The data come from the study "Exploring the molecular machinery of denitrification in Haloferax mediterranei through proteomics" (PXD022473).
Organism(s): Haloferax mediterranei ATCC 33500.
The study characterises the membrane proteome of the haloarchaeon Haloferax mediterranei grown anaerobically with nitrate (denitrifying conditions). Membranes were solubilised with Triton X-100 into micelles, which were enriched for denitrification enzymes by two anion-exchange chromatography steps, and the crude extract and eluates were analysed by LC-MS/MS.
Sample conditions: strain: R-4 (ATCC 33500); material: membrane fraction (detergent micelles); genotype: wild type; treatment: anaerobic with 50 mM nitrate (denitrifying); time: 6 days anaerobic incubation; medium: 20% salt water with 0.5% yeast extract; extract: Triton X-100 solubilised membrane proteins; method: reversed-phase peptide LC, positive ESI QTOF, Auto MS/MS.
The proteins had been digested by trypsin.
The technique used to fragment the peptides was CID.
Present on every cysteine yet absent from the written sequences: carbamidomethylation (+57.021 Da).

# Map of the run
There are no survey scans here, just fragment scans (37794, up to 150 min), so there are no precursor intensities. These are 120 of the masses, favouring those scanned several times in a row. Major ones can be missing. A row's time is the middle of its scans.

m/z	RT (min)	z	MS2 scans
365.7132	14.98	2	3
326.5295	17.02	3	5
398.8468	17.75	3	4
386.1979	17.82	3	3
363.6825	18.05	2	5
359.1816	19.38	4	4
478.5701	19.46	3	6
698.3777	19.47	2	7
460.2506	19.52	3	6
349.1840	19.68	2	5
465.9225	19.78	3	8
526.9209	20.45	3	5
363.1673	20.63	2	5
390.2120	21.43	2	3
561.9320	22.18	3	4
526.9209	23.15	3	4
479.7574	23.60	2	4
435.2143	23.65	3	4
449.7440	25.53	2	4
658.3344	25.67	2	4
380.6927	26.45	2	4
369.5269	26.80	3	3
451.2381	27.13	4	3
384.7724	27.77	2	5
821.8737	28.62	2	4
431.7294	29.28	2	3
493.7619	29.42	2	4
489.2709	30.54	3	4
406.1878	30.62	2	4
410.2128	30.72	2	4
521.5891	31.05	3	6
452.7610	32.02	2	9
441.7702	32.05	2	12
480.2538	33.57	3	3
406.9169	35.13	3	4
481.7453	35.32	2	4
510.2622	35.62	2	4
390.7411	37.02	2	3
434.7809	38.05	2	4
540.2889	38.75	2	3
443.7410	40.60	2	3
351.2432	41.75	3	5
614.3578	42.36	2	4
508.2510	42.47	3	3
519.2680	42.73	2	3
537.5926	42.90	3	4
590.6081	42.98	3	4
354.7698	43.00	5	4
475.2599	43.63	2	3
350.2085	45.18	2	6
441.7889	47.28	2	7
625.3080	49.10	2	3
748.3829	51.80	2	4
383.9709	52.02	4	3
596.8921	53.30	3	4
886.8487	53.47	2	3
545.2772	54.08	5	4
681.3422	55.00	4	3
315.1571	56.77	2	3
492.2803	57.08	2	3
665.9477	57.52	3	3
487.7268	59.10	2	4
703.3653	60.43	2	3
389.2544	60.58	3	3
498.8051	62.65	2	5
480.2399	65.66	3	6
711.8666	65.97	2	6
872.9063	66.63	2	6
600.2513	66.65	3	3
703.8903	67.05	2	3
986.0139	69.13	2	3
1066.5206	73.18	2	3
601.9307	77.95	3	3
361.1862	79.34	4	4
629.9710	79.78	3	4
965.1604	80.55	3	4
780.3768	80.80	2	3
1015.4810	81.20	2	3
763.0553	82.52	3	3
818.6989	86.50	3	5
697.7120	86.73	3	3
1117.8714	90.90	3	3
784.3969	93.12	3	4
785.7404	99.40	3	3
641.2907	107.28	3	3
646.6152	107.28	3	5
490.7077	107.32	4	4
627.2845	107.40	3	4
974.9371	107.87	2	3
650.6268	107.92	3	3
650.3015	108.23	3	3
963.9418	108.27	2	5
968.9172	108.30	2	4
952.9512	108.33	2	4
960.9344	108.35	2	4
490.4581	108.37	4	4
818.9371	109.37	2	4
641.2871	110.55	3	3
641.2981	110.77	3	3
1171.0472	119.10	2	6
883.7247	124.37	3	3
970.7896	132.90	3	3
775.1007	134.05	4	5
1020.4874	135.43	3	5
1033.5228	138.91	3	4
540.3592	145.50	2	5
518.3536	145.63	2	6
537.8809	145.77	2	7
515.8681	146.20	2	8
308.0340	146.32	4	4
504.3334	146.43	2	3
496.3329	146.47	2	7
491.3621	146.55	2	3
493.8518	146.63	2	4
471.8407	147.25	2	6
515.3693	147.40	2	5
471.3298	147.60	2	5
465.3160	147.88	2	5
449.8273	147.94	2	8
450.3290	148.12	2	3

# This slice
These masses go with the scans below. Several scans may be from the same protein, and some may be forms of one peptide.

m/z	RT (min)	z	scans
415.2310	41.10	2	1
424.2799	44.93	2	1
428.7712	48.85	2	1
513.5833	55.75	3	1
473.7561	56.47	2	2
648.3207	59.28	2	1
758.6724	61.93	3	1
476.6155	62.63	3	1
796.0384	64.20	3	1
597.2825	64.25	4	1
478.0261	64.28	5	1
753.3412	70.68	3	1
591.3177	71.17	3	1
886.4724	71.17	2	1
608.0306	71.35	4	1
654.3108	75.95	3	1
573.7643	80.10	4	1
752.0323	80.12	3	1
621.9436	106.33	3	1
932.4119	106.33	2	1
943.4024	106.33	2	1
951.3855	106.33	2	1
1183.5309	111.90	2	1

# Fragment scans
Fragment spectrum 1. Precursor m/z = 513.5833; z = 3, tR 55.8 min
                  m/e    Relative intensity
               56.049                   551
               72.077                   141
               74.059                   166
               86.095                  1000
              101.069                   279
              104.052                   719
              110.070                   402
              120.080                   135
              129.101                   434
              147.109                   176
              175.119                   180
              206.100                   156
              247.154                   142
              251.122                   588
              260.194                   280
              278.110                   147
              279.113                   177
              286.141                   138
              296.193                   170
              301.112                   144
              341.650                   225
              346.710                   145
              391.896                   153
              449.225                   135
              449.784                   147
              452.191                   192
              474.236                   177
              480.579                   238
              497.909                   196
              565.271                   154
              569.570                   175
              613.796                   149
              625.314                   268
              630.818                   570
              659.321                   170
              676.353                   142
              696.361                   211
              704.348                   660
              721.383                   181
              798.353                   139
Fragment annotation: 147.11 (y1+ +K), 74.06 (y1++), 260.19 (y2+ +L), 625.31 (y5+ +SYD), 696.36 (y6+ +A), 630.82 (y11++), 704.35 (y12++ +F), 279.11 (b2+ +MF), 129.10 (y1-H2O+), 251.12 (a2+), 86.10 (imm L/I), 101.07 (imm Q), 104.05 (imm M), 110.07 (imm H), 120.08 (imm F)
Candidate sequences:
1. MFAQHDLASYDLK [99%]
From: AMP-dependent synthetase (acs, I3R3Z5)

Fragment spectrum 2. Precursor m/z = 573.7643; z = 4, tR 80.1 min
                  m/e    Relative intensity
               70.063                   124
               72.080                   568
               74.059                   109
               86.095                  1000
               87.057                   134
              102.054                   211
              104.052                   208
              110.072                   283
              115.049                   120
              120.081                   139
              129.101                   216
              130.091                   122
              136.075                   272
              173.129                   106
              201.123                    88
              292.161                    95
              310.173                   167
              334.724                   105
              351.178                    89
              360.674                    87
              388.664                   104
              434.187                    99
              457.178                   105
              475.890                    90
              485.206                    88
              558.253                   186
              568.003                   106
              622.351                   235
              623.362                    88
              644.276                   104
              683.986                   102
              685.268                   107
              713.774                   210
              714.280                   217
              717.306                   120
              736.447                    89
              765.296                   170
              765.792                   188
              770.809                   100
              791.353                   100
Fragment annotation: 74.06 (y1++ +K), 310.17 (y2+ +Y), 622.35 (y6+), 351.18 (b3+ +VNH), 685.27 (b12++), 713.77 (b13++ +G), 129.10 (y1-H2O+), 292.16 (y2-H2O+), 115.05 (internal-GG), 70.06 (imm P), 72.08 (imm V), 86.10 (imm L/I), 104.05 (imm M), 110.07 (imm H), 120.08 (imm F), 136.08 (imm Y), 714.28 (b13++ isotope)
Candidate sequences:
1. VNHVMNGDFYPGGMLGGVVYK with a calcium ion in place of two protons (+37.947 Da); the site is not settled [40%]
From: Membrane protein (aniA, I3R6M2), if the peptide is right

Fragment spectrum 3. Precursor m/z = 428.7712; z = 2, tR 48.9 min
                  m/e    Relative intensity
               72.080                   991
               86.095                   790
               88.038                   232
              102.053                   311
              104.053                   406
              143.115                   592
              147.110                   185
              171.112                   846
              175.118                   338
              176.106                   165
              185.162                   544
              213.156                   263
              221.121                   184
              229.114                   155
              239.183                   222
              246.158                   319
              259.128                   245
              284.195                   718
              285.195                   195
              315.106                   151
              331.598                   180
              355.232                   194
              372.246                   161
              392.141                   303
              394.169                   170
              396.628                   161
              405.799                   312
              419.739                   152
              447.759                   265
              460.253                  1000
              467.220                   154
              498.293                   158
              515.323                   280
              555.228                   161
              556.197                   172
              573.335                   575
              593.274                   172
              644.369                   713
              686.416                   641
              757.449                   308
Fragment annotation: 175.12 (y1+ +R), 460.25 (y4+ +AVD), 573.34 (y5+ +L), 686.42 (y6+ +L), 757.45 (y7+ +A), 171.11 (b2+ +VA), 284.20 (b3+ +L), 72.08 (imm V), 86.10 (imm L/I), 88.04 (imm D)
Candidate sequences:
1. VALLAVDR [80%]
From: KEOPS complex Cgi121-like subunit (HFX_0012, I3R0J6), if the peptide is right

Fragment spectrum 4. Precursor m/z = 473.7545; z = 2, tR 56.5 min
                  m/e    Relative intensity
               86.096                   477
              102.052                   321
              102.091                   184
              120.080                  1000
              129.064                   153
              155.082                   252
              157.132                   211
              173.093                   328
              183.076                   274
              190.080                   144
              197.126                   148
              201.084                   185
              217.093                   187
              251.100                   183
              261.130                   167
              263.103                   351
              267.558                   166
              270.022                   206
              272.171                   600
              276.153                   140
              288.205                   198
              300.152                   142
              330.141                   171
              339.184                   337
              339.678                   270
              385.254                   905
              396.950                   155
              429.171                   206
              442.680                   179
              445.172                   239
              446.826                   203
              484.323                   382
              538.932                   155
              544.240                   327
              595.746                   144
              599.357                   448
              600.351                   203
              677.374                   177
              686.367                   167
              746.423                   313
Fragment annotation: 272.17 (y2+ +PR), 385.25 (y3+ +I), 484.32 (y4+ +V), 599.36 (y5+ +D), 746.42 (y6+ +F), 201.08 (b2+ +EA), 183.08 (b2-H2O+), 330.14 (b3-H2O+), 445.17 (b4-H2O+), 544.24 (b5-H2O+), 173.09 (a2+), 263.10 (internal-FD), 86.10 (imm L/I), 120.08 (imm F)
Candidate sequences:
1. EAFDVIPR [99%]
From: AMP-dependent synthetase (acs, I3R3Z5)

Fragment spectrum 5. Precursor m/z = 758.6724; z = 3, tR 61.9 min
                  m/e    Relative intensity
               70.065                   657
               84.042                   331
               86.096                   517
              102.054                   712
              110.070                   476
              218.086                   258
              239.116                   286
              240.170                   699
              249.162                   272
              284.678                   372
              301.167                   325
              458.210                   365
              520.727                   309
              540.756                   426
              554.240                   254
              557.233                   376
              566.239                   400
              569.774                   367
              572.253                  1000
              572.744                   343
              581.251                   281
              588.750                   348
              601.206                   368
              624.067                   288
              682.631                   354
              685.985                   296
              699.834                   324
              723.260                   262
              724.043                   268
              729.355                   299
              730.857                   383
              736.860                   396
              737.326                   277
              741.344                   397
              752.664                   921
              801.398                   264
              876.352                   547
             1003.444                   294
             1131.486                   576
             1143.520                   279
Fragment annotation: 876.35 (y6+), 1143.52 (y9+ +PGI), 572.25 (y9++), 239.12 (b2+ +HT), 729.36 (b6+), 458.21 (b8++ +AD), 1131.49 (b10+ +SE), 699.83 (b13++ +PGI), 752.66 (p-H2O+++), 70.07 (imm P), 86.10 (imm L/I), 102.05 (imm E), 110.07 (imm H)
Candidate sequences:
1. HTIEFTADSEPGIYLM[+15.9949]HCH [50%]
From: Membrane protein (aniA, I3R6M2), if the peptide is right

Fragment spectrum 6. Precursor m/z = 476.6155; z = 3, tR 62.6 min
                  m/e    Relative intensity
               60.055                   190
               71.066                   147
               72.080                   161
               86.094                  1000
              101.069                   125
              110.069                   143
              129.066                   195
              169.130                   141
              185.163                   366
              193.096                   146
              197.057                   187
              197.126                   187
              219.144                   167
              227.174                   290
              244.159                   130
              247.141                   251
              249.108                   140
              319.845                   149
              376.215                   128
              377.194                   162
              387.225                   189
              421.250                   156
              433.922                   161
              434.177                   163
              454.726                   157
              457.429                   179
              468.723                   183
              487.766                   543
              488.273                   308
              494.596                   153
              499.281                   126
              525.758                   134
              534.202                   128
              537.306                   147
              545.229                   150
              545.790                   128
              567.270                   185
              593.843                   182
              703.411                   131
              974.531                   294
Fragment annotation: 703.41 (y6+), 974.53 (y9+ +PSS), 487.77 (y9++), 537.31 (y10++ +V), 593.84 (y11++ +L), 129.07 (b2+ +GA), 101.07 (a2+), 72.08 (imm V), 86.09 (imm L/I)
Candidate sequences:
1. GALLVPSSSMLKPK [90%]
From: AMP-dependent synthetase (acs, I3R3Z5)

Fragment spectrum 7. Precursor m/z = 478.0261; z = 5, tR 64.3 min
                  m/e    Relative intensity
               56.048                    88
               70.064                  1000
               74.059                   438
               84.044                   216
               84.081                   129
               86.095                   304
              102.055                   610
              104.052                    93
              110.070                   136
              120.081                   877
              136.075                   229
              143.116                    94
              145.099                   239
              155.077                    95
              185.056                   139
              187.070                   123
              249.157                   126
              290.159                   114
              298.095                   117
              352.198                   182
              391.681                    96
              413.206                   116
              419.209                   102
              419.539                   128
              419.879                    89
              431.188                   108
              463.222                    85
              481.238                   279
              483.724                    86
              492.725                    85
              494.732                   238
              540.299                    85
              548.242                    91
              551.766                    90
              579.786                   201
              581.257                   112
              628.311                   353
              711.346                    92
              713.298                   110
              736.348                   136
Fragment annotation: 74.06 (y1++ +K), 581.26 (y4+ +HCH), 494.73 (y7++ +YLM), 579.79 (y9++ +GI), 419.21 (y10+++ +P), 736.35 (y12++ +SE), 352.20 (b3+ +HTI), 481.24 (b4+ +E), 628.31 (b5+ +F), 463.22 (b4-H2O+), 711.35 (b6-H2O+), 492.73 (b9-H2O++), 187.07 (internal-AD), 298.10 (internal-HC), 70.06 (imm P), 84.04 (imm E-H2O), 84.08 (imm K-NH3), 86.10 (imm L/I), 102.06 (imm E), 104.05 (imm M), 110.07 (imm H), 120.08 (imm F), 136.08 (imm Y)
Candidate sequences:
1. HTIEFTADSEPGIYLMHCHK [90%]
From: Membrane protein (aniA, I3R6M2)

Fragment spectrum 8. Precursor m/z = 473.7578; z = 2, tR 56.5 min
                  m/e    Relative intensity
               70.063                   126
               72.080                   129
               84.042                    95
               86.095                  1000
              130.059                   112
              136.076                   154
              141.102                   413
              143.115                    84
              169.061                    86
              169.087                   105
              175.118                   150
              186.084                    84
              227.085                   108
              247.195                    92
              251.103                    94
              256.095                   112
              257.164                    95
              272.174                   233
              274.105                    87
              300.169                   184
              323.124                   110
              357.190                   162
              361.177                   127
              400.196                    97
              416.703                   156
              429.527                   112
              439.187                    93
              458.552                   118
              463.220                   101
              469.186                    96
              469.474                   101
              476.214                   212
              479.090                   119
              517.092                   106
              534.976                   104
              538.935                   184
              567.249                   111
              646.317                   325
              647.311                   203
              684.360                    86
Fragment annotation: 175.12 (y1+ +R), 272.17 (y2+ +P), 70.06 (imm P), 72.08 (imm V), 86.10 (imm L/I)
Candidate sequences:
1. EAFDVIPR [90%]
From: AMP-dependent synthetase (acs, I3R3Z5)

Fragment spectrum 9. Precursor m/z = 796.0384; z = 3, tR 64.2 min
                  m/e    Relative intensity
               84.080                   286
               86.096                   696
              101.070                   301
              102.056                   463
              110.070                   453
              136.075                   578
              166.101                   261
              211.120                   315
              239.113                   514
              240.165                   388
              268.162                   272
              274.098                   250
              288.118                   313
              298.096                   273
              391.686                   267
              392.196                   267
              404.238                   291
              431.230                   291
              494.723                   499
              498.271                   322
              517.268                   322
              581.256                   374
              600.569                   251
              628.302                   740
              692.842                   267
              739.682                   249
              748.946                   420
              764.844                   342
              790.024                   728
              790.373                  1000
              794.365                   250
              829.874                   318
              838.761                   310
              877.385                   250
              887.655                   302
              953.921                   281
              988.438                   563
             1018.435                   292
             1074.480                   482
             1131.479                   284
Same neutral mass as scan 7, in a different charge state and at about the same time. The peaks in common include that scan's b5+, y4+ and y7++.
Fragment annotation: 581.26 (y4+), 988.44 (y7+ +YLM), 494.72 (y7++), 1074.48 (y18++), 239.11 (b2+ +HT), 628.30 (b5+ +IEF), 1131.48 (b10+), 391.69 (b7-H2O++), 211.12 (a2+), 790.02 (p-H2O+++), 268.16 (internal-PGI), 274.10 (internal-ADS), 288.12 (internal-TAD), 298.10 (internal-HC), 84.08 (imm K-NH3), 86.10 (imm L/I), 110.07 (imm H), 136.08 (imm Y)
Candidate sequences:
1. HTIEFTADSEPGIYLMHCHK [90%]
From: Membrane protein (aniA, I3R6M2)

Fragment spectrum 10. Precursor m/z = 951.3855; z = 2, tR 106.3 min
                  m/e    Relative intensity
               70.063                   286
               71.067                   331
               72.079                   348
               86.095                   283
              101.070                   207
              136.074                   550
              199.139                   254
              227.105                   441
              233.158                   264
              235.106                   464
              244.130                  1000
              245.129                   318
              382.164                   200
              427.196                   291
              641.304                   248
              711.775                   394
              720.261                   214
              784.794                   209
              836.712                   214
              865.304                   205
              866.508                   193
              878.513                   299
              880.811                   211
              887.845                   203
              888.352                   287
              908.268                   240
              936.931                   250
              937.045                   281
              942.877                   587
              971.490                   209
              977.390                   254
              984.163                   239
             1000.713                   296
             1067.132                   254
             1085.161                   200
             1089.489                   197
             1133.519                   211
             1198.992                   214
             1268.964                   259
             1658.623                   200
Fragment annotation: 244.13 (y2+ +PQ), 1658.62 (b14+), 227.11 (y2-NH3+), 942.88 (p-NH3++), 70.06 (imm P), 86.10 (imm L/I), 101.07 (imm Q), 136.07 (imm Y)
Candidate sequences:
1. SDIFSQLMDYAGYEPQ with a calcium ion in place of two protons (+37.947 Da); the site is not settled [35%]
From: Membrane protein (aniA, I3R6M2), if the peptide is right

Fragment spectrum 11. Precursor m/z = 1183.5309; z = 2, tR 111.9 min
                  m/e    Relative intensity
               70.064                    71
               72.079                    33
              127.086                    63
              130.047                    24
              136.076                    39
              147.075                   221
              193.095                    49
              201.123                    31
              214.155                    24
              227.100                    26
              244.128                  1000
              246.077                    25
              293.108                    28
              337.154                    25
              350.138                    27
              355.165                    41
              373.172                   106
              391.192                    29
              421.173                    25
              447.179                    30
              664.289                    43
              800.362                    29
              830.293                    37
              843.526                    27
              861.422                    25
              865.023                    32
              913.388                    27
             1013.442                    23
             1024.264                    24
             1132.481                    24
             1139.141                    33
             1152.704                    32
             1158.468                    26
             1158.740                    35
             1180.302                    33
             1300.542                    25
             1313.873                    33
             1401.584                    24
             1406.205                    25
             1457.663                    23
Fragment annotation: 147.08 (y1+ +Q), 244.13 (y2+ +P), 373.17 (y3+ +E), 664.29 (y6+ +AGY), 1401.58 (y12+), 130.05 (y1-NH3+), 227.10 (y2-NH3+), 800.36 (b7-H2O+), 70.06 (imm P), 136.08 (imm Y)
Candidate sequences:
1. EAMK[+43.0058]SDIFSQLMDYAGYEPQ [25%]
2. [+43.0058]-EAMKSDIFSQLMDYAGYEPQ [10%]
Positional isomers that this scan does not fully resolve.
From: Membrane protein (aniA, I3R6M2), if the peptide is right

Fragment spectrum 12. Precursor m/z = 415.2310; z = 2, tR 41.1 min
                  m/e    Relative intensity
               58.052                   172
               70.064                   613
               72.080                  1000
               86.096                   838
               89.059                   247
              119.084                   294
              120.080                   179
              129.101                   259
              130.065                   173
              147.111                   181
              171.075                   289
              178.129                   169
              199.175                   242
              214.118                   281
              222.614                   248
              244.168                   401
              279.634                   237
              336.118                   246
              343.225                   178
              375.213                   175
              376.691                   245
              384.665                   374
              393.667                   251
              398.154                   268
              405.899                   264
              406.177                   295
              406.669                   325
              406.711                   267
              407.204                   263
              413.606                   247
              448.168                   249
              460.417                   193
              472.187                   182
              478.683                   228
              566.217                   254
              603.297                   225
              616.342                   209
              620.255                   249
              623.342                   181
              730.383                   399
Fragment annotation: 147.11 (y1+ +K), 244.17 (y2+ +P), 375.21 (y3+ +M), 616.34 (y5+ +LQ), 730.38 (y6+ +N), 214.12 (b2+ +VN), 129.10 (y1-H2O+), 406.71 (p-NH3++), 70.06 (imm P), 72.08 (imm V), 86.10 (imm L/I)
Candidate sequences:
1. VNLQMPK [90%]
From: Cytochrome B6 (petB, I3R2S4)

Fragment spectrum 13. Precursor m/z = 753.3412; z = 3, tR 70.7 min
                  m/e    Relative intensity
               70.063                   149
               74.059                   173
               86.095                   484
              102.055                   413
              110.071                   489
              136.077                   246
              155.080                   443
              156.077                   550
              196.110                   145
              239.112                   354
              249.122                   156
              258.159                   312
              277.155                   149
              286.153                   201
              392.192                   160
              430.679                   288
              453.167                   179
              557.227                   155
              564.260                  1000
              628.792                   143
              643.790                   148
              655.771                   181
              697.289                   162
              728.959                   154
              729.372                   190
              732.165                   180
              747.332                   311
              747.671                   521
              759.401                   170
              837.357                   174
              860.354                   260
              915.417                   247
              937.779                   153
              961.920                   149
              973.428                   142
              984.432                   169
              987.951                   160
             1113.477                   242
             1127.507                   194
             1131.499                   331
Relative to scan 9, this peptide measures about 128.09 Da lighter. The peaks in common include scan 9's b2+ and b10+. Moved by the same mass, divided by the ion's charge: scan 9's y4+ to 453.17 (y3+ here), y7+ to 860.35 (y6+ here), y7++ to 430.68 (y6++ here).
Fragment annotation: 156.08 (y1+ +H), 453.17 (y3+ +HC), 697.29 (y5+ +LM), 860.35 (y6+ +Y), 430.68 (y6++), 973.43 (y7+ +I), 1127.51 (y9+ +PG), 564.26 (y9++), 628.79 (y10++ +E), 239.11 (b2+ +HT), 915.42 (b8+), 1131.50 (b10+ +SE), 984.43 (b9-H2O+), 1113.48 (b10-H2O+), 747.33 (p-H2O+++), 747.67 (p-NH3+++), 155.08 (internal-PG), 249.12 (internal-FT), 277.16 (internal-IY), 70.06 (imm P), 74.06 (imm T), 86.10 (imm L/I), 102.06 (imm E), 110.07 (imm H), 136.08 (imm Y)
Candidate sequences:
1. HTIEFTADSEPGIYLMHCH [99%]
From: Membrane protein (aniA, I3R6M2)

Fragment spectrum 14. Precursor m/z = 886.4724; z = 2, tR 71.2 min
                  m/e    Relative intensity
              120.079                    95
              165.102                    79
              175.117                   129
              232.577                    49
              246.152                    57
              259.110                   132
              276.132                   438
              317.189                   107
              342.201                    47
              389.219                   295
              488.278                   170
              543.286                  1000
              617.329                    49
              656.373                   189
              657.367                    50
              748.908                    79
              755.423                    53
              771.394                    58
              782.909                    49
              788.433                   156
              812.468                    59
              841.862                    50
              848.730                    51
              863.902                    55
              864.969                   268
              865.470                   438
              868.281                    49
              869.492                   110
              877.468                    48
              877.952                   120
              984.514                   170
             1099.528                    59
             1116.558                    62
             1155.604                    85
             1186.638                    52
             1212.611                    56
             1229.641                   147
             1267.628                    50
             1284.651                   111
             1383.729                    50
Fragment annotation: 175.12 (y1+ +R), 246.15 (y2+ +A), 317.19 (y3+ +A), 543.29 (y5+ +PE), 656.37 (y6+ +I), 812.47 (y8+ +GV), 869.49 (y9+ +G), 984.51 (y10+ +D), 1155.60 (y11+ +K[+43.0058]), 1284.65 (y12+ +E), 1383.73 (y13+ +V), 748.91 (y14++ +L), 276.13 (b2+ +FQ), 389.22 (b3+ +L), 488.28 (b4+ +V), 617.33 (b5+ +E), 788.43 (b6+ +K[+43.0058]), 1116.56 (b10+), 1229.64 (b11+ +I), 1267.63 (y12-NH3+), 259.11 (b2-NH3+), 771.39 (b6-NH3+), 1099.53 (b10-NH3+), 1212.61 (b11-NH3+), 877.47 (p-H2O++), 877.95 (p-NH3++), 342.20 (internal-LVE), 120.08 (imm F)
Candidate sequences:
1. FQLVEK[+43.0058]DGGVIPEAAR [90%]
From: Membrane protein (aniA, I3R6M2)

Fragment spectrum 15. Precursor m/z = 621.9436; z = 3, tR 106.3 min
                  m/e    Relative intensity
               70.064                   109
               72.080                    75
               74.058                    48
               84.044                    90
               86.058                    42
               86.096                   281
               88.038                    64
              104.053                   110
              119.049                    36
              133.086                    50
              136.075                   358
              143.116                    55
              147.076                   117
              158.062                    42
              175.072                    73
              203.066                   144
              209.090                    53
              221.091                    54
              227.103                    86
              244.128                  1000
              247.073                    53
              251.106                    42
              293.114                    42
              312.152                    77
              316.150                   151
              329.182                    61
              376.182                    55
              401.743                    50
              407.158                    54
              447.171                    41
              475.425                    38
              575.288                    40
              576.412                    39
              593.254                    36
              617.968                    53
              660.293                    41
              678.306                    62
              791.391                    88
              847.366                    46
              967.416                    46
Fragment annotation: 147.08 (y1+ +Q), 244.13 (y2+ +P), 593.25 (y5+ +GYE), 203.07 (b2+ +SD), 316.15 (b3+ +I), 678.31 (b6+ +FSQ), 791.39 (b7+ +L), 227.10 (y2-NH3+), 660.29 (b6-H2O+), 175.07 (a2+), 221.09 (internal-GY), 247.07 (internal-MD), 293.11 (internal-YE), 329.18 (internal-SQL), 376.18 (internal-DIF), 407.16 (internal-DYAG), 70.06 (imm P), 84.04 (imm E-H2O), 86.10 (imm L/I), 88.04 (imm D), 104.05 (imm M), 136.08 (imm Y)
Candidate sequences:
1. SDIFSQLMDYAGYEPQ [90%]
From: Membrane protein (aniA, I3R6M2)

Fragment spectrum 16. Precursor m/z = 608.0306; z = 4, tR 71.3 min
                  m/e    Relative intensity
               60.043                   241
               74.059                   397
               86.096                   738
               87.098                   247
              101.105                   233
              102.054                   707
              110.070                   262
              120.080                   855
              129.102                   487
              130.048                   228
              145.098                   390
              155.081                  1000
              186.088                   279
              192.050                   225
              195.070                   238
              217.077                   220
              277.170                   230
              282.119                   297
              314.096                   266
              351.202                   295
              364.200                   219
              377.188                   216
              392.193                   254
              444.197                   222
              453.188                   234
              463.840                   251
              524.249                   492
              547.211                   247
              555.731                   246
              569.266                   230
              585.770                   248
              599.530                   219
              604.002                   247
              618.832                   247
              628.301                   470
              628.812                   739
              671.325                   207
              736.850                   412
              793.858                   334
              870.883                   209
Fragment annotation: 74.06 (y1++ +K), 444.20 (y3+ +CH), 628.30 (y10++), 793.86 (y13++ +DSE), 282.12 (b2+ +[+43.0058]-HT), 524.25 (b4+ +IE), 671.33 (b5+ +F), 129.10 (y1-H2O+), 870.88 (y15-H2O++), 377.19 (b3-H2O+), 86.10 (imm L/I), 102.05 (imm E), 110.07 (imm H), 120.08 (imm F)
Candidate sequences:
1. [+43.0058]-HTIEFTADSEPGIYLMHCHK [40%]
From: Membrane protein (aniA, I3R6M2), if the peptide is right

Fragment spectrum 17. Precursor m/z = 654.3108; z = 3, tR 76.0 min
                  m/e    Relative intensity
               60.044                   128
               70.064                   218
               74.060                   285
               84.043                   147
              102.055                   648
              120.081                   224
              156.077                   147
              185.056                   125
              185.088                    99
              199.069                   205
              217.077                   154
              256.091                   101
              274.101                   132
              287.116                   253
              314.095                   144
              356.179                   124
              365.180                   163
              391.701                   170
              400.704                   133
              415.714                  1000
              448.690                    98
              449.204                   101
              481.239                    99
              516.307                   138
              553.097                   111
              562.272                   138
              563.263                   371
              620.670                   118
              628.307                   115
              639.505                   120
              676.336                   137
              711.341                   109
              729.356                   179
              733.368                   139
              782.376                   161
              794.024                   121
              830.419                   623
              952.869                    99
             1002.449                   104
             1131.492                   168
Compared with scan 13, the neutral mass is about 297.09 Da lighter. The peaks in common include that scan's b10+ and y1+. Moved by the same mass, divided by the ion's charge: that scan's y6+ to 563.26 (y4+ here), y9+ to 830.42 (y7+ here), y9++ to 415.71 (y7++ here).
Fragment annotation: 156.08 (y1+ +H), 287.12 (y2+ +M), 563.26 (y4+ +YL), 733.37 (y6+ +GI), 830.42 (y7+ +P), 415.71 (y7++), 481.24 (b4+), 628.31 (b5+ +F), 729.36 (b6+ +T), 365.18 (b6++), 400.70 (b7++ +A), 1002.45 (b9+ +DS), 1131.49 (b10+ +E), 711.34 (b6-H2O+), 356.18 (b6-H2O++), 782.38 (b7-H2O+), 449.20 (b8-H2O++), 256.09 (internal-ADS-H2O), 274.10 (internal-ADS), 60.04 (imm S), 70.06 (imm P), 74.06 (imm T), 84.04 (imm E-H2O), 102.06 (imm E), 120.08 (imm F)
Candidate sequences:
1. HTIEFTADSEPGIYLMH [99%]
From: Membrane protein (aniA, I3R6M2)

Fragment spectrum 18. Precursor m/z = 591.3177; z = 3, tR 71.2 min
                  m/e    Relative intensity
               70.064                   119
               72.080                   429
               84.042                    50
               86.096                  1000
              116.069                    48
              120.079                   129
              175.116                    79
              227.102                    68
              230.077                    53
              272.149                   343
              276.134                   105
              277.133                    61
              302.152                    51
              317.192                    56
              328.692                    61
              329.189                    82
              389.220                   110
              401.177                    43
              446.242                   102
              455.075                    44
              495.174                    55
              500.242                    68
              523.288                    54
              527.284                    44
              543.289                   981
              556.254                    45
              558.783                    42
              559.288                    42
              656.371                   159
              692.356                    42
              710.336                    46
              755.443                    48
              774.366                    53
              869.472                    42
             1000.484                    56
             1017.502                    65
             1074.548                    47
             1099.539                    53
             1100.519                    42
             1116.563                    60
The same neutral mass as scan 14, at another charge and at about the same time. The peaks in common include that scan's b2+, b3+, b10+, y1+, y3+, y5+, y6+ and y9+.
Fragment annotation: 175.12 (y1+ +R), 317.19 (y3+ +AA), 446.24 (y4+ +E), 543.29 (y5+ +P), 272.15 (y5++), 656.37 (y6+ +I), 328.69 (y6++), 755.44 (y7+ +V), 869.47 (y9+ +GG), 692.36 (y13++), 276.13 (b2+ +FQ), 389.22 (b3+ +L), 1017.50 (b9+), 1116.56 (b10+ +V), 558.78 (b10++), 1000.48 (b9-NH3+), 500.24 (b9-H2O++), 1099.54 (b10-NH3+), 227.10 (internal-PE), 230.08 (internal-DGG), 401.18 (internal-K[+43.0058]DGG), 70.06 (imm P), 72.08 (imm V), 86.10 (imm L/I), 120.08 (imm F), 559.29 (b10++ isotope)
Candidate sequences:
1. FQLVEK[+43.0058]DGGVIPEAAR [70%]
From: Membrane protein (aniA, I3R6M2), if the peptide is right

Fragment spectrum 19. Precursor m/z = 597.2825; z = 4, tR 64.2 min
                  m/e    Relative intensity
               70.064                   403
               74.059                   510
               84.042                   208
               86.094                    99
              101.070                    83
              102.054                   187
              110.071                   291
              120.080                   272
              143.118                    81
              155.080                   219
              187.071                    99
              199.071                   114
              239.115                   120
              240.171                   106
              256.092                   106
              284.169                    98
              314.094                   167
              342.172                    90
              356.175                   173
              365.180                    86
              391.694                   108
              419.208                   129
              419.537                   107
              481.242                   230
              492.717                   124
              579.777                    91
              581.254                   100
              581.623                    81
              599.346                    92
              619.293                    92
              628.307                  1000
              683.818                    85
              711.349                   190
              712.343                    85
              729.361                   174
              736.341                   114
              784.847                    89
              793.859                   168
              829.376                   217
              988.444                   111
Same neutral mass as scan 7, at another charge and at about the same time. Shared peaks include scan 7's b4+, b5+, y1++, y4+, y9++, y10+++ and y12++.
Fragment annotation: 74.06 (y1++ +K), 284.17 (y2+ +H), 581.25 (y4+ +HC), 988.44 (y7+ +YLM), 579.78 (y9++ +GI), 419.21 (y10+++ +P), 736.34 (y12++ +SE), 793.86 (y13++ +D), 829.38 (y14++ +A), 239.12 (b2+ +HT), 481.24 (b4+ +IE), 628.31 (b5+ +F), 729.36 (b6+ +T), 365.18 (b6++), 683.82 (y11-H2O++), 784.85 (y13-H2O++), 711.35 (b6-H2O+), 356.18 (b6-H2O++), 391.69 (b7-H2O++), 492.72 (b9-H2O++), 155.08 (internal-PG), 187.07 (internal-AD), 70.06 (imm P), 86.09 (imm L/I), 102.05 (imm E), 110.07 (imm H), 120.08 (imm F)
Candidate sequences:
1. HTIEFTADSEPGIYLMHCHK [99%]
From: Membrane protein (aniA, I3R6M2)

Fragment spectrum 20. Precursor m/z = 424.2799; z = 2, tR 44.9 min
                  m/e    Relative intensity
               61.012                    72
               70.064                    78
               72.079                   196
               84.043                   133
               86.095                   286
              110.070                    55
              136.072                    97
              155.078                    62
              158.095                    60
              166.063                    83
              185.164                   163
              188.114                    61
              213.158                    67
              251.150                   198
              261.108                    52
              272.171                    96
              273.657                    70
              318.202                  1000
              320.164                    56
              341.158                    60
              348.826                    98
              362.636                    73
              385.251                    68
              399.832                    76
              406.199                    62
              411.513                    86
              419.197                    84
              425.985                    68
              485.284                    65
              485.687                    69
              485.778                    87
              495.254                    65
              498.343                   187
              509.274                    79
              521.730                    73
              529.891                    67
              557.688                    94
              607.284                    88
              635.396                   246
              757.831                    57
Fragment annotation: 272.17 (y2+ +PR), 385.25 (y3+ +L), 498.34 (y4+ +L), 635.40 (y5+ +H), 318.20 (y5++), 213.16 (b2+ +VI), 158.10 (y1-NH3+), 185.16 (a2+), 251.15 (internal-IH), 70.06 (imm P), 72.08 (imm V), 86.10 (imm L/I), 110.07 (imm H)
Candidate sequences:
1. VIHLLPR [98%]
From: AMP-dependent synthetase (acs, I3R3Z5)

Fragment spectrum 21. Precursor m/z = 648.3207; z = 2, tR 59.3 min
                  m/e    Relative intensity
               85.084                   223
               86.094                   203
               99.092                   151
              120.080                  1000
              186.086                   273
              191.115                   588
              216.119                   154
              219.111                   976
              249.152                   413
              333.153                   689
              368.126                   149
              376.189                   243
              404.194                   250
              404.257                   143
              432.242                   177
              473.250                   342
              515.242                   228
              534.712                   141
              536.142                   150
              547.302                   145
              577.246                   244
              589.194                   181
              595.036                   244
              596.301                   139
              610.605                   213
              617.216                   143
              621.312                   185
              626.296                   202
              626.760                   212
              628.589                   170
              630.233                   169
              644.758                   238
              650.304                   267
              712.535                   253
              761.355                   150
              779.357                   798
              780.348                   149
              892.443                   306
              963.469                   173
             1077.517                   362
Fragment annotation: 432.24 (y4+), 650.30 (y6+ +SM), 779.36 (y7+ +E), 892.44 (y8+ +L), 963.47 (y9+ +A), 1077.52 (y10+ +N), 219.11 (b2+ +FA), 333.15 (b3+ +N), 404.19 (b4+ +A), 191.12 (a2+), 186.09 (internal-AN), 86.09 (imm L/I), 120.08 (imm F)
Candidate sequences:
1. FANALESMGVEK [90%]
From: AMP-dependent synthetase (acs, I3R3Z5)

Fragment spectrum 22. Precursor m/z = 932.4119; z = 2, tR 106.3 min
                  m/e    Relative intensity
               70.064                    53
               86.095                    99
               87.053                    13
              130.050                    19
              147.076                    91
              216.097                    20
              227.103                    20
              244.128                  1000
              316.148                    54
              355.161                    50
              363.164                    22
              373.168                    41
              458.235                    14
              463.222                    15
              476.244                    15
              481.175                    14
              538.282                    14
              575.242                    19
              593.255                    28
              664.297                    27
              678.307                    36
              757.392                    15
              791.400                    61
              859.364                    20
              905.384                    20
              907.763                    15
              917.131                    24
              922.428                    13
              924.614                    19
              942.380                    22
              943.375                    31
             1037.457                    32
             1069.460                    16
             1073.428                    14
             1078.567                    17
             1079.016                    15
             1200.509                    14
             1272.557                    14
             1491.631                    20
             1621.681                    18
The same neutral mass as scan 15, at another charge and at about the same time. Recurring here: scan 15's b3+, b6+, b7+, y1+, y2+ and y5+.
Fragment annotation: 147.08 (y1+ +Q), 244.13 (y2+ +P), 373.17 (y3+ +E), 593.26 (y5+ +GY), 664.30 (y6+ +A), 942.38 (y8+ +DY), 1073.43 (y9+ +M), 316.15 (b3+ +SDI), 463.22 (b4+ +F), 678.31 (b6+ +SQ), 791.40 (b7+ +L), 922.43 (b8+ +M), 1037.46 (b9+ +D), 1200.51 (b10+ +Y), 1491.63 (b13+ +AGY), 130.05 (y1-NH3+), 227.10 (y2-NH3+), 355.16 (y3-H2O+), 575.24 (y5-H2O+), 216.10 (internal-SQ), 363.16 (internal-FSQ), 481.18 (internal-MDYA), 70.06 (imm P), 86.10 (imm L/I)
Candidate sequences:
1. SDIFSQLMDYAGYEPQ [99%]
From: Membrane protein (aniA, I3R6M2)

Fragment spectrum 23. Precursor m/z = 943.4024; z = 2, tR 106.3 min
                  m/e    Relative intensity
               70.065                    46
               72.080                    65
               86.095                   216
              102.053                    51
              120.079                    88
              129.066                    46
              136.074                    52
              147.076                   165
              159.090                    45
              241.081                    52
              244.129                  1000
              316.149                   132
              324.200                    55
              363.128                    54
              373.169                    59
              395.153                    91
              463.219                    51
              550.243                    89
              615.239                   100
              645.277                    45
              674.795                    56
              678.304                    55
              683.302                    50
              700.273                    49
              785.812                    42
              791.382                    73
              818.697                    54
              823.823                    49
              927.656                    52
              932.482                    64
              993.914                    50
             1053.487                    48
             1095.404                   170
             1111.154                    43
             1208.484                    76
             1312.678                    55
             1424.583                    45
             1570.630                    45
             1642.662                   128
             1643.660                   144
Compared with scan 22, this peptide measures about 21.98 Da heavier. The peaks in common include that scan's b3+, b4+, b6+, b7+, y1+, y2+ and y3+. Moved by the same mass: that scan's y9+ to 1095.40.
Fragment annotation: 147.08 (y1+ +Q), 244.13 (y2+ +P), 373.17 (y3+ +E), 1095.40 (y9+), 1208.48 (y10+ +L), 1570.63 (y13+ +FSQ), 316.15 (b3+ +SDI), 463.22 (b4+ +F), 550.24 (b5+ +S), 678.30 (b6+ +Q), 791.38 (b7+ +L), 1642.66 (b14+), 129.07 (y1-H2O+), 70.07 (imm P), 86.10 (imm L/I), 102.05 (imm E), 120.08 (imm F), 136.07 (imm Y), 1643.66 (b14+ isotope)
Candidate sequences:
1. SDIFSQLMDYAGYEPQ, carrying a sodium ion in place of a proton (+21.982 Da) at an undetermined site [90%]
From: Membrane protein (aniA, I3R6M2)

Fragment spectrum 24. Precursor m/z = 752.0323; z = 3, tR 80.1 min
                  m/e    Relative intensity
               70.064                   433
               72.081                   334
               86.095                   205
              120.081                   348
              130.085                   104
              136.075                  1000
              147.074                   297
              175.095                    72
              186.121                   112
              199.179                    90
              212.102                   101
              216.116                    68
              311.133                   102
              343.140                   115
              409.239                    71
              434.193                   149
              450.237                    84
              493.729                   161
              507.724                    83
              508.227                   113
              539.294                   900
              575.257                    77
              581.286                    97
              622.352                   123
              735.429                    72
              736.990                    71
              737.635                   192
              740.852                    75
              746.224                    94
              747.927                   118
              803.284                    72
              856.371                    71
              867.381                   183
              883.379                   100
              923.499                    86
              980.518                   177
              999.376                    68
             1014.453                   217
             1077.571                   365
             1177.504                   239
Fragment annotation: 409.24 (y3+ +VYK), 622.35 (y6+ +GGV), 735.43 (y7+ +L), 923.50 (y9+ +GM), 980.52 (y10+ +G), 1077.57 (y11+ +P), 539.29 (y11++), 450.24 (b4+), 581.29 (b5+ +M), 867.38 (b8+ +NGD), 434.19 (b8++), 1014.45 (b9+ +F), 507.72 (b9++), 1177.50 (b10+ +Y), 130.09 (y1-NH3+), 186.12 (a2+), 212.10 (internal-PGG), 343.14 (internal-PGGM), 70.06 (imm P), 72.08 (imm V), 86.10 (imm L/I), 120.08 (imm F), 136.08 (imm Y)
Candidate sequences:
1. VNHVMNGDFYPGGMLGGVVYK [99%]
From: Membrane protein (aniA, I3R6M2)

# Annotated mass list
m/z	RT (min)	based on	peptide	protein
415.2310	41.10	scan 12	VNLQMPK	petB
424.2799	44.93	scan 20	VIHLLPR	acs
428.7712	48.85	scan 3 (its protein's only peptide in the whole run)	VALLAVDR (uncertain)	KEOPS complex Cgi121-like subunit (I3R0J6), if the peptide is right (rests on one peptide)
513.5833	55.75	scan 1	MFAQHDLASYDLK	acs
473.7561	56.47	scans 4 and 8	EAFDVIPR	acs
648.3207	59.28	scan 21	FANALESMGVEK	acs
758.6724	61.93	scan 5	HTIEFTADSEPGIYLM[+15.9949]HCH (only a guess)	aniA, if the peptide is right
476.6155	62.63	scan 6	GALLVPSSSMLKPK	acs
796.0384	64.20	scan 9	HTIEFTADSEPGIYLMHCHK	aniA
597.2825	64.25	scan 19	HTIEFTADSEPGIYLMHCHK	aniA
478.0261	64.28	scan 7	HTIEFTADSEPGIYLMHCHK	aniA
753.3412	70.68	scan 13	HTIEFTADSEPGIYLMHCH	aniA
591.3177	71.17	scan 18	FQLVEK[+43.0058]DGGVIPEAAR (uncertain)	aniA, if the peptide is right
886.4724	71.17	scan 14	FQLVEK[+43.0058]DGGVIPEAAR	aniA
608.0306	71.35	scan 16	[+43.0058]-HTIEFTADSEPGIYLMHCHK (only a guess)	aniA, if the peptide is right
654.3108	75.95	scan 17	HTIEFTADSEPGIYLMH	aniA
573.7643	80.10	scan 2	VNHVMNGDFYPGGMLGGVVYK + a calcium ion in place of two protons (+37.947 Da) (site open) (only a guess)	aniA, if the peptide is right
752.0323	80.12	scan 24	VNHVMNGDFYPGGMLGGVVYK	aniA
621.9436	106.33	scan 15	SDIFSQLMDYAGYEPQ	aniA
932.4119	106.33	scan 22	SDIFSQLMDYAGYEPQ	aniA
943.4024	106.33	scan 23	SDIFSQLMDYAGYEPQ + a sodium ion in place of a proton (+21.982 Da) (site open)	aniA
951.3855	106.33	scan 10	SDIFSQLMDYAGYEPQ with a calcium ion in place of two protons (+37.947 Da) (unlocalised) (only a guess)	aniA, if the peptide is right
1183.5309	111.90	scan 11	EAMK[+43.0058]SDIFSQLMDYAGYEPQ (only a guess)	aniA, if the peptide is right

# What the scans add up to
- Scans 1, 4, 6, 8, 20 and 21: 5 peptides of AMP-dependent synthetase (acs, I3R3Z5). These scans cover residues 63-74, 78-84, 99-112, 289-301 and 322-329 of its 535 residues.
- Scans 7, 9, 13, 14, 15, 17, 19, 22, 23 and 24: 6 peptides of Membrane protein (aniA, I3R6M2). These scans cover residues 297-312, 326-366 and 371-386 of its 386 residues. Scans 2, 5, 10, 11, 16 and 18 may belong here too.